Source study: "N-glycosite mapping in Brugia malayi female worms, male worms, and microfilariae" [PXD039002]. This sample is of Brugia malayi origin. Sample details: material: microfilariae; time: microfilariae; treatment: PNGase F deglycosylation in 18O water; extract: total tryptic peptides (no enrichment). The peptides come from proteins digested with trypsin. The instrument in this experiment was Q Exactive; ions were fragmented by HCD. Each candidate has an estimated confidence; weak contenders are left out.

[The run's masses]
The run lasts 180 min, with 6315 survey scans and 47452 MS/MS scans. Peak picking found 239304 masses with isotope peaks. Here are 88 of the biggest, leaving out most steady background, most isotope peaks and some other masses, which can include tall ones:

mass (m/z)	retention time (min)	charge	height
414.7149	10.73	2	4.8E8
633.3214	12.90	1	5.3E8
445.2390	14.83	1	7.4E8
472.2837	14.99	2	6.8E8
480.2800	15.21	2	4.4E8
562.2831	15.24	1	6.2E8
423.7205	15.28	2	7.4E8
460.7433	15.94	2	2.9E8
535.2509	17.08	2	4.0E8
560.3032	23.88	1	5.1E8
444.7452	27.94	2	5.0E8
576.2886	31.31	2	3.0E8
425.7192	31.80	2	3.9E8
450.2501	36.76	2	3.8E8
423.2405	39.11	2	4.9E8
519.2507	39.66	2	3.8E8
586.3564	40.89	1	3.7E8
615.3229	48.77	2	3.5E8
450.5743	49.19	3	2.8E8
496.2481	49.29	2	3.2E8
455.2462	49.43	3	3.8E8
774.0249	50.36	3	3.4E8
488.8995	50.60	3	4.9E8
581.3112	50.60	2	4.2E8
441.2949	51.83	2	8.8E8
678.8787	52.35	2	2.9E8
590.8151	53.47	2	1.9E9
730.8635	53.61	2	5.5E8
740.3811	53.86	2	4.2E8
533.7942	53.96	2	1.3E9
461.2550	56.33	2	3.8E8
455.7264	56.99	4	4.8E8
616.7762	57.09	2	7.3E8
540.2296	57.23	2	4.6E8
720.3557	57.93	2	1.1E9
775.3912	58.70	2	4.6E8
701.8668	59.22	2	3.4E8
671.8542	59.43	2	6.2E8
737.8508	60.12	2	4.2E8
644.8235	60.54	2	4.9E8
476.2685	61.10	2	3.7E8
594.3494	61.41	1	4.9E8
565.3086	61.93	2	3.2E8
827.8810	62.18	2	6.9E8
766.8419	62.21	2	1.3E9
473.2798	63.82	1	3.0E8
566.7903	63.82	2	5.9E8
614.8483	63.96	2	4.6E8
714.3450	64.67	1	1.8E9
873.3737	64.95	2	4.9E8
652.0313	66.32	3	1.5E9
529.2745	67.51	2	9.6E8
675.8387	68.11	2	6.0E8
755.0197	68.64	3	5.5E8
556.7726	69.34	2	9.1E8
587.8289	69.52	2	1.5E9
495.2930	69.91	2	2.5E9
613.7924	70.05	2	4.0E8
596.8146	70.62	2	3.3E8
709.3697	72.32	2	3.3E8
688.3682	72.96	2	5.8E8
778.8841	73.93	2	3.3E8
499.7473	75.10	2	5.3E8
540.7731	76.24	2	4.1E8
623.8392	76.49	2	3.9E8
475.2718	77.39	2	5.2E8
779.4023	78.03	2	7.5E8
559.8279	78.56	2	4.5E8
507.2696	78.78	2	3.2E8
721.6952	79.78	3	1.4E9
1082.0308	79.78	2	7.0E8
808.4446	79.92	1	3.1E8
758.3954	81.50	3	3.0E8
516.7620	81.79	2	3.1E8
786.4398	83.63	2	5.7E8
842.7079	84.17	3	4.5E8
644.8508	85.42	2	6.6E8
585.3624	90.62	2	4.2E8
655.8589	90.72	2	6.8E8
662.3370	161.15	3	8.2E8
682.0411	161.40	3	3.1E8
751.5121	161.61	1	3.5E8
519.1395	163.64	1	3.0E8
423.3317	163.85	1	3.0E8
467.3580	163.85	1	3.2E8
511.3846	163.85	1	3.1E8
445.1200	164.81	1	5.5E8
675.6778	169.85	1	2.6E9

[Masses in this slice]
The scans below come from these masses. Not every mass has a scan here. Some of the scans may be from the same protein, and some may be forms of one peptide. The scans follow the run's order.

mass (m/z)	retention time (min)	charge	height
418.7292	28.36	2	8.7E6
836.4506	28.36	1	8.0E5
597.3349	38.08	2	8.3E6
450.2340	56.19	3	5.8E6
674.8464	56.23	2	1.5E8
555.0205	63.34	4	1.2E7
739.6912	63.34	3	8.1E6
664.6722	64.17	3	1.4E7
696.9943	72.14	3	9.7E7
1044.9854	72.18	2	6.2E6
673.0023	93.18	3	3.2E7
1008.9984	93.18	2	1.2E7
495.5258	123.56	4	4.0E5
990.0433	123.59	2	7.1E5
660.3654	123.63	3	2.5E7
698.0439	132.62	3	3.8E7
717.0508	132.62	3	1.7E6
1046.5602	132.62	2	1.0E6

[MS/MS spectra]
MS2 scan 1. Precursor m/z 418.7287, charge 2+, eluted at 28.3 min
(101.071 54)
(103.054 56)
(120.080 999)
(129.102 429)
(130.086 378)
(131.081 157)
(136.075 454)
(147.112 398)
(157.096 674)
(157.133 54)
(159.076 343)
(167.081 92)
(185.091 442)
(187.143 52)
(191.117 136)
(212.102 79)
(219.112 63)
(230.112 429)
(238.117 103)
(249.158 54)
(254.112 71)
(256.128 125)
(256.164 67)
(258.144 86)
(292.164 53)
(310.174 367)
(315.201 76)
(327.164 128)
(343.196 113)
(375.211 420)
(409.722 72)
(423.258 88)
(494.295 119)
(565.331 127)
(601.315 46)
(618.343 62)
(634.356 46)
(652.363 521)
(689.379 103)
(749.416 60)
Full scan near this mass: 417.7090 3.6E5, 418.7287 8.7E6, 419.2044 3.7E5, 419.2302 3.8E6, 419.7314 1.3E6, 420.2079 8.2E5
Rank 1: SPSAALYK [99%]
Source protein: Paramyosin (Q01202)
Ion assignments:
ion	m/z
y1 +K	147.112
y2 +Y	310.174
y3 +L	423.258
y4 +A	494.295
y5 +A	565.331
y6 +S	652.363
y7 +P	749.416
y7^2	375.211
b2 +SP	185.091
y1-H2O	129.102
y1-NH3	130.086
y2-H2O	292.164
y6-H2O	634.356
b2-H2O	167.081
b3-H2O	254.112
a2	157.096
p-H2O^2	409.722
int SA-CO	131.081
int SA	159.076
int SAA-H2O	212.102
int SAA	230.112
int PSA-H2O	238.117
int PSA	256.128
int AAL	256.164
int PSAA	327.164
int SAAL	343.196
imm Y	136.075

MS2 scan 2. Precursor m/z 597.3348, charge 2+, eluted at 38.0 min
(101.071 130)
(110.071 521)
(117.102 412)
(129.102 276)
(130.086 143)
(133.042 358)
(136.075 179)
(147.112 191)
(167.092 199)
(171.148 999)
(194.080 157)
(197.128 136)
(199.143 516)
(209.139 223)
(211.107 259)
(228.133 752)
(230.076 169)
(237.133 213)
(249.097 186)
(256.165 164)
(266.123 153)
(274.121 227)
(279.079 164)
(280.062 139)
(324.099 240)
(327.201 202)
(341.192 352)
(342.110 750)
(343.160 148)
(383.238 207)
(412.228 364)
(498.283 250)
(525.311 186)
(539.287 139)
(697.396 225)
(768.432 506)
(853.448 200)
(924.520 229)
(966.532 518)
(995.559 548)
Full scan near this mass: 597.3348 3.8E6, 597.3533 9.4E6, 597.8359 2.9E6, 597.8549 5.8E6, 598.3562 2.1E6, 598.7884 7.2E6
Rank 1: VQLDNLQHVK [90%]
Source protein: Paramyosin (Q01202)
Ion assignments:
ion	m/z
y1 +K	147.112
y3 +HV	383.238
y7	853.448
y8 +L	966.532
b2 +VQ	228.133
y1-H2O	129.102
y1-NH3	130.086
y9-NH3^2	539.287
b2-NH3	211.107
int LDN	343.160
imm Q	101.071
imm H	110.071

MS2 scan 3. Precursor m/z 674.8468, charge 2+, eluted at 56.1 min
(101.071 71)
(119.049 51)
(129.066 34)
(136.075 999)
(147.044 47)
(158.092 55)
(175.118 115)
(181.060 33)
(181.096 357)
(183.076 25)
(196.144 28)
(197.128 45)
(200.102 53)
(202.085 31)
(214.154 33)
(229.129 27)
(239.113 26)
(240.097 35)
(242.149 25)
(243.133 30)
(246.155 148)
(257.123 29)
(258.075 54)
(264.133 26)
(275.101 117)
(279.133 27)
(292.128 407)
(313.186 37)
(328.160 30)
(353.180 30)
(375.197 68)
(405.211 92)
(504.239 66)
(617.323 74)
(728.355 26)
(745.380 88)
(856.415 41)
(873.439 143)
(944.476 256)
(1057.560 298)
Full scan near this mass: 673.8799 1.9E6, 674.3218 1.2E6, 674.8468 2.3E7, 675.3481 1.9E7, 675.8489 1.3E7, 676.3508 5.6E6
Rank 1: YQLAQQLEEAR [99%]
Source protein: Paramyosin (Q01202)
Ion assignments:
ion	m/z
y1 +R	175.118
y2 +A	246.155
y3 +E	375.197
y4 +E	504.239
y5 +L	617.323
y6 +Q	745.380
y7 +Q	873.439
y8 +A	944.476
y9 +L	1057.560
b2 +YQ	292.128
b3 +L	405.211
y1-NH3	158.092
y2-NH3	229.129
y6-NH3	728.355
y7-NH3	856.415
b2-NH3	275.101
a2	264.133
int AQ	200.102
int QL-CO	214.154
int QL	242.149
int LE	243.133
int QQ	257.123
int QLA	313.186
int AQQ	328.160
imm Q	101.071
imm Y	136.075

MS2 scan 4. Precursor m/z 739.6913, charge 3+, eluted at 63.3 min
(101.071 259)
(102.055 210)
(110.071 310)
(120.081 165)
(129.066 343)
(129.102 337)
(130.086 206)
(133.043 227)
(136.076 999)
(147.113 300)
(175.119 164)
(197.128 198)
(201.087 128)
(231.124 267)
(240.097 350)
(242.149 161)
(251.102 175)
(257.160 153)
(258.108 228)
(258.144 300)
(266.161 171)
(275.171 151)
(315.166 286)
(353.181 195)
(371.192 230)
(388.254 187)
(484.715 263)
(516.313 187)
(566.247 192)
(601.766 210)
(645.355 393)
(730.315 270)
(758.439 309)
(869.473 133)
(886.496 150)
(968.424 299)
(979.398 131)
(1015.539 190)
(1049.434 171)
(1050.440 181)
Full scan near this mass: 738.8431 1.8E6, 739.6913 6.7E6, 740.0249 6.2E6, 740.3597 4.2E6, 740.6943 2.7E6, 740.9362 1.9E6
Rank 1: KHQDAC[Carbamidomethyl]LDYAEQIEQLQK [99%]
Source protein: Paramyosin (Q01202)
Ion assignments:
ion	m/z
y1 +K	147.113
y2 +Q	275.171
y3 +L	388.254
y4 +Q	516.313
y5 +E	645.355
y6 +I	758.439
y7 +Q	886.496
y8 +E	1015.539
b2 +KH	266.161
b8	968.424
b8^2	484.715
b9^2 +Y	566.247
b10^2 +A	601.766
b12^2 +EQ	730.315
y1-H2O	129.102
y1-NH3	130.086
y2-H2O	257.160
y2-NH3	258.144
y7-NH3	869.473
int AE	201.087
int EQ-H2O	240.097
int QI	242.149
int EQ	258.108
int EQI-H2O	353.181
int EQI	371.192
imm Q	101.071
imm E	102.055
imm H	110.071
imm C(cam)	133.043
imm Y	136.076

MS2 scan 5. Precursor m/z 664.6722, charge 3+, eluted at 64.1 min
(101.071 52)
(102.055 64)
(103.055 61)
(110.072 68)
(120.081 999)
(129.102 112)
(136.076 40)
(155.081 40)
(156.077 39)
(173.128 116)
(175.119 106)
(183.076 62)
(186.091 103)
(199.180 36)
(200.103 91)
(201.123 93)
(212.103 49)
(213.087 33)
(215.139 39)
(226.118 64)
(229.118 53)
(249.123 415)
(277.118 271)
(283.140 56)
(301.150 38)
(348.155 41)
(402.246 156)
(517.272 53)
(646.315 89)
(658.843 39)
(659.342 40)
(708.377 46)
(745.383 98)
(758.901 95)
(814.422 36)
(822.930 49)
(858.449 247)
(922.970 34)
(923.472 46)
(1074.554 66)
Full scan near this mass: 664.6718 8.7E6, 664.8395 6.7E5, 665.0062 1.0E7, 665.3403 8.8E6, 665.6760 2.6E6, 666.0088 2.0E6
Rank 1: FEAQTVELSNKVEDLNR [99%]
Source protein: Paramyosin (Q01202)
Ion assignments:
ion	m/z
y1 +R	175.119
y3 +LN	402.246
y4 +D	517.272
y5 +E	646.315
y6 +V	745.383
y9 +SNK	1074.554
y11^2 +EL	658.843
y12^2 +V	708.377
y13^2 +T	758.901
y14^2 +Q	822.930
y15^2 +A	858.449
y16^2 +E	922.970
b2 +FE	277.118
b3 +A	348.155
y14-NH3^2	814.422
a2	249.123
int TV-CO	173.128
int AQ	200.103
int TV	201.123
int VE	229.118
int AQT-H2O	283.140
int AQT	301.150
imm Q	101.071
imm E	102.055
imm F	120.081
y11^2 isotope	659.342
y16^2 isotope	923.472

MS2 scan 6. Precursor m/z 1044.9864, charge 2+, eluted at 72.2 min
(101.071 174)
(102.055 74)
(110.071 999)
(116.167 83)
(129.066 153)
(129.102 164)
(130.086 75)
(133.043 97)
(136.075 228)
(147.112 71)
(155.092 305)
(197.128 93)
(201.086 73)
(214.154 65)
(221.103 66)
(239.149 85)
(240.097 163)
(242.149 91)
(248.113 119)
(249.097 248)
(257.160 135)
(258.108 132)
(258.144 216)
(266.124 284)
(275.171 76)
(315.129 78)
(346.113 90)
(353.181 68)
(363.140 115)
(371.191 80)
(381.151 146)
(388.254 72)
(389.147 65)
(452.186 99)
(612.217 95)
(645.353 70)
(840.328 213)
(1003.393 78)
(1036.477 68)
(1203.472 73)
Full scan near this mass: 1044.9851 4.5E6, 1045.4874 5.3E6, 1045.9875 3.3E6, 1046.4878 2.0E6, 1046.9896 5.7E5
Against scan 4, the neutral mass is about 128.09 Da lighter. The peaks in common include that scan's y1, y2, y3 and y5. Shifted by that mass: scan 4's b8 to 840.328 (b7 here).
Rank 1: HQDAC[Carbamidomethyl]LDYAEQIEQLQK [99%]
Source protein: Paramyosin (Q01202)
Ion assignments:
ion	m/z
y1 +K	147.112
y2 +Q	275.171
y3 +L	388.254
y5 +EQ	645.353
b2 +HQ	266.124
b3 +D	381.151
b4 +A	452.186
b5 +C[Carbamidomethyl]	612.217
b7 +LD	840.328
b8 +Y	1003.393
b10 +AE	1203.472
y1-H2O	129.102
y1-NH3	130.086
y2-H2O	257.160
y2-NH3	258.144
b2-H2O	248.113
b2-NH3	249.097
b3-H2O	363.140
p-NH3^2	1036.477
int AE	201.086
int QI-CO	214.154
int EQ-H2O	240.097
int QI	242.149
int EQ	258.108
int QDA	315.129
int EQI-H2O	353.181
int EQI	371.191
int C[Carbamidomethyl]LD	389.147
imm Q	101.071
imm E	102.055
imm H	110.071
imm C(cam)	133.043
imm Y	136.075

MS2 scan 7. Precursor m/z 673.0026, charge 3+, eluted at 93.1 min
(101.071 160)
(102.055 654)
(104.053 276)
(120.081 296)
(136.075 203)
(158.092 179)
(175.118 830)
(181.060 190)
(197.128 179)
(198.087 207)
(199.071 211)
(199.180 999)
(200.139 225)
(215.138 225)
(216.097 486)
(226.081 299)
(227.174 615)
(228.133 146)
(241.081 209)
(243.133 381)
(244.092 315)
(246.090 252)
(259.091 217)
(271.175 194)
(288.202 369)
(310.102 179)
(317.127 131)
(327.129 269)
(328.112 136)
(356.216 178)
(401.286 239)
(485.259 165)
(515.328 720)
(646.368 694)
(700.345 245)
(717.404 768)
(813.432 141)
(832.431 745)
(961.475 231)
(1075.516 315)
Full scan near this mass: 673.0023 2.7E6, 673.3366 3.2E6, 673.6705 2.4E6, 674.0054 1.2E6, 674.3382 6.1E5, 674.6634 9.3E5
Rank 1: LLEESQLENEDAMNILR [99%]
Source protein: Paramyosin (Q01202)
Ion assignments:
ion	m/z
y1 +R	175.118
y2 +L	288.202
y3 +I	401.286
y4 +N	515.328
y5 +M	646.368
y6 +A	717.404
y7 +D	832.431
y8 +E	961.475
y9 +N	1075.516
b2 +LL	227.174
b3 +E	356.216
b4 +E	485.259
b6 +SQ	700.345
b7 +L	813.432
y1-NH3	158.092
y2-NH3	271.175
a2	199.180
int SQ-H2O	198.087
int NI-CO	200.139
int LE-CO	215.138
int SQ	216.097
int EN-H2O	226.081
int NI	228.133
int EE-H2O	241.081
int LE	243.133
int EN	244.092
int MN	246.090
int EE	259.091
int AMN	317.127
imm Q	101.071
imm E	102.055
imm M	104.053

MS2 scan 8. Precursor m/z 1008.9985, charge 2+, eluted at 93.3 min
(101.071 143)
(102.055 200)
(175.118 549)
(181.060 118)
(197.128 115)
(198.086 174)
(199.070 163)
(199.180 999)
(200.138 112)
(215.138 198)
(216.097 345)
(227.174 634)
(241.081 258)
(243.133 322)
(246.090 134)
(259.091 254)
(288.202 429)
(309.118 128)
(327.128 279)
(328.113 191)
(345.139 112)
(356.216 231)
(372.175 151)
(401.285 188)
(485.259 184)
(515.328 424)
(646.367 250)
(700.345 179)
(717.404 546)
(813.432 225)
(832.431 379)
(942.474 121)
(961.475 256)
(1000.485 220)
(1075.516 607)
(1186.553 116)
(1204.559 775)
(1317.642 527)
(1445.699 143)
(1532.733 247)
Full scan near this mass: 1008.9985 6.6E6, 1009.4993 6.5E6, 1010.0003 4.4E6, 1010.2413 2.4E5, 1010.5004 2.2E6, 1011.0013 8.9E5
The same neutral mass as scan 7, at another charge and at about the same time. Recurring here: scan 7's y2, y3, y4, y5, y6, y7, y8 and y9.
Rank 1: LLEESQLENEDAMNILR [99%]
Source protein: Paramyosin (Q01202)
Ion assignments:
ion	m/z
y1 +R	175.118
y2 +L	288.202
y3 +I	401.285
y4 +N	515.328
y5 +M	646.367
y6 +A	717.404
y7 +D	832.431
y8 +E	961.475
y9 +N	1075.516
y10 +E	1204.559
y11 +L	1317.642
y12 +Q	1445.699
y13 +S	1532.733
b2 +LL	227.174
b3 +E	356.216
b4 +E	485.259
b6 +SQ	700.345
b7 +L	813.432
b8 +E	942.474
y10-H2O	1186.553
a2	199.180
p-NH3^2	1000.485
int SQ-H2O	198.086
int LE-CO	215.138
int SQ	216.097
int EE-H2O	241.081
int LE	243.133
int MN	246.090
int EE	259.091
int ESQ-H2O	327.128
int ESQ	345.139
int LEE	372.175
imm Q	101.071
imm E	102.055

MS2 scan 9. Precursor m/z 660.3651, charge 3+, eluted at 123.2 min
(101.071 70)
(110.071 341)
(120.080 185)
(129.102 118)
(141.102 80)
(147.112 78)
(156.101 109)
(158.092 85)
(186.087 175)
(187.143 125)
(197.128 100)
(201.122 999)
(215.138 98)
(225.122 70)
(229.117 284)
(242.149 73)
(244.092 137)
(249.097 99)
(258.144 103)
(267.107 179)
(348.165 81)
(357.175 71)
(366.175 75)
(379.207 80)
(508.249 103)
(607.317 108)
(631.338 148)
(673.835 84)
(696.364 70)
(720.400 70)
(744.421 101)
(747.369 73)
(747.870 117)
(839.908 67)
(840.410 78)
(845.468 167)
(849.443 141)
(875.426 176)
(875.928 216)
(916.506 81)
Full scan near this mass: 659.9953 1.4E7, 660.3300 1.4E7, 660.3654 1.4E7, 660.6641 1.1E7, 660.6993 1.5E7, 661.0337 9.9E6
Rank 1: LQHEVIELTATIDQLQK [99%]
Source protein: a variant or close relative of Paramyosin (Q01202)
Ion assignments:
ion	m/z
y1 +K	147.112
y5	631.338
y6 +I	744.421
y7 +T	845.468
y8 +A	916.506
b2 +LQ	242.149
b3 +H	379.207
b4 +E	508.249
b5 +V	607.317
b6 +I	720.400
b7 +E	849.443
y1-H2O	129.102
y2-NH3	258.144
b2-NH3	225.122
int HEV-H2O	348.165
int IDQ	357.175
int HEV	366.175
imm Q	101.071
imm H	110.071

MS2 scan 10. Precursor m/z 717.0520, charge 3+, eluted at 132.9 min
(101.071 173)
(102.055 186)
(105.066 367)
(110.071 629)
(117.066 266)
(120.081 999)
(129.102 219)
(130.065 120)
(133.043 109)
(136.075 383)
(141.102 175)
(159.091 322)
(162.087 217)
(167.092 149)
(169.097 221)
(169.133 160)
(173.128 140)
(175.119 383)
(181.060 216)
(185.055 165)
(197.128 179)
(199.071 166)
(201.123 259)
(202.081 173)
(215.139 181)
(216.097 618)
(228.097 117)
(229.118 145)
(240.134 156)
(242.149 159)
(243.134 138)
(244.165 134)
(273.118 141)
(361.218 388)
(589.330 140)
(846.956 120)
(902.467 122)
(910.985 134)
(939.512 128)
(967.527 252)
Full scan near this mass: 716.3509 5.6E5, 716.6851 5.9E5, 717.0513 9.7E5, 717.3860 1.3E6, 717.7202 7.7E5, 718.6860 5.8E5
Rank 1: SQLQAQLH[Carbamidomethyl]QVQLELDSVR [30%]
Source protein: Paramyosin (Q01202), if the peptide is right
Ion assignments:
ion	m/z
y1 +R	175.119
y3 +SV	361.218
y5 +LD	589.330
y14^2	846.956
y15^2 +Q	910.985
y16^2 +L	967.527
b2 +SQ	216.097
y15-NH3^2	902.467
b2-NH3	199.071
imm Q	101.071
imm E	102.055
imm H	110.071

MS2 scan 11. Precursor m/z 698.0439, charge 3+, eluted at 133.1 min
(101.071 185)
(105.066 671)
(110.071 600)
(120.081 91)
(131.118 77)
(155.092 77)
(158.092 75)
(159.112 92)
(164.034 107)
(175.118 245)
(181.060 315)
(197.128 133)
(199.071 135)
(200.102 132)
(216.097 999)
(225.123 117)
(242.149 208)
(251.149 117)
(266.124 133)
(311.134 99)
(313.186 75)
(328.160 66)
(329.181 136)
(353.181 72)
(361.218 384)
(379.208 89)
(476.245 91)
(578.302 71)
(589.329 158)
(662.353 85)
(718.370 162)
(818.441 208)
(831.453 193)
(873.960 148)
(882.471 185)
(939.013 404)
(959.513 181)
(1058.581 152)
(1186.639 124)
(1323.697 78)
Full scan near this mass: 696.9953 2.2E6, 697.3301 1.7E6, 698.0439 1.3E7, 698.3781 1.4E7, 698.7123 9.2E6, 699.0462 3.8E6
Rank 1: SQLQAQLHQVQLELDSVR [99%]
Source protein: Paramyosin (Q01202)
Ion assignments:
ion	m/z
y1 +R	175.118
y3 +SV	361.218
y4 +D	476.245
y5 +L	589.329
y6 +E	718.370
y7 +L	831.453
y8 +Q	959.513
y9 +V	1058.581
y10 +Q	1186.639
y11 +H	1323.697
y11^2	662.353
y14^2 +AQL	818.441
y15^2 +Q	882.471
y16^2 +L	939.013
b2 +SQ	216.097
b3 +L	329.181
y1-NH3	158.092
y15-NH3^2	873.960
b2-NH3	199.071
int QA	200.102
int QL	242.149
int LH	251.149
int HQ	266.124
int LQA	313.186
int QAQ	328.160
int QLH	379.208
imm Q	101.071
imm H	110.071

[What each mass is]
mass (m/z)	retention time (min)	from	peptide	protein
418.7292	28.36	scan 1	SPSAALYK	Paramyosin (Q01202)
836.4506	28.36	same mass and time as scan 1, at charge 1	SPSAALYK	Paramyosin (Q01202)
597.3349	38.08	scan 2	VQLDNLQHVK	Paramyosin (Q01202)
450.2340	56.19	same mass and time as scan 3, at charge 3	YQLAQQLEEAR	Paramyosin (Q01202)
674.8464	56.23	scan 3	YQLAQQLEEAR	Paramyosin (Q01202)
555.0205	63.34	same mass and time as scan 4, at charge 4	KHQDAC[Carbamidomethyl]LDYAEQIEQLQK	Paramyosin (Q01202)
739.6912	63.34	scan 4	KHQDAC[Carbamidomethyl]LDYAEQIEQLQK	Paramyosin (Q01202)
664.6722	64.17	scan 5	FEAQTVELSNKVEDLNR	Paramyosin (Q01202)
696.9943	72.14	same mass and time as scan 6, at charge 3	HQDAC[Carbamidomethyl]LDYAEQIEQLQK	Paramyosin (Q01202)
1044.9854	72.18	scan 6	HQDAC[Carbamidomethyl]LDYAEQIEQLQK	Paramyosin (Q01202)
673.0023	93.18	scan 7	LLEESQLENEDAMNILR	Paramyosin (Q01202)
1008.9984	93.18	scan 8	LLEESQLENEDAMNILR	Paramyosin (Q01202)
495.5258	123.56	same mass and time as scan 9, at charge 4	LQHEVIELTATIDQLQK	a variant or close relative of Paramyosin (Q01202)
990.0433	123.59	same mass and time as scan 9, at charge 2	LQHEVIELTATIDQLQK	a variant or close relative of Paramyosin (Q01202)
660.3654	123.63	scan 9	LQHEVIELTATIDQLQK	a variant or close relative of Paramyosin (Q01202)
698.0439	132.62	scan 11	SQLQAQLHQVQLELDSVR	Paramyosin (Q01202)
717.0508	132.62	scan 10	SQLQAQLH[Carbamidomethyl]QVQLELDSVR (only a guess)	Paramyosin (Q01202), if the peptide is right
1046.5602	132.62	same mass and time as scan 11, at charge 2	SQLQAQLHQVQLELDSVR	Paramyosin (Q01202)

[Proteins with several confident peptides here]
- Scans 1, 2, 3, 4, 5, 6, 7, 8, 9 and 11: 9 peptides of Paramyosin (Q01202) or of its close relatives. Scan 10 may belong here too.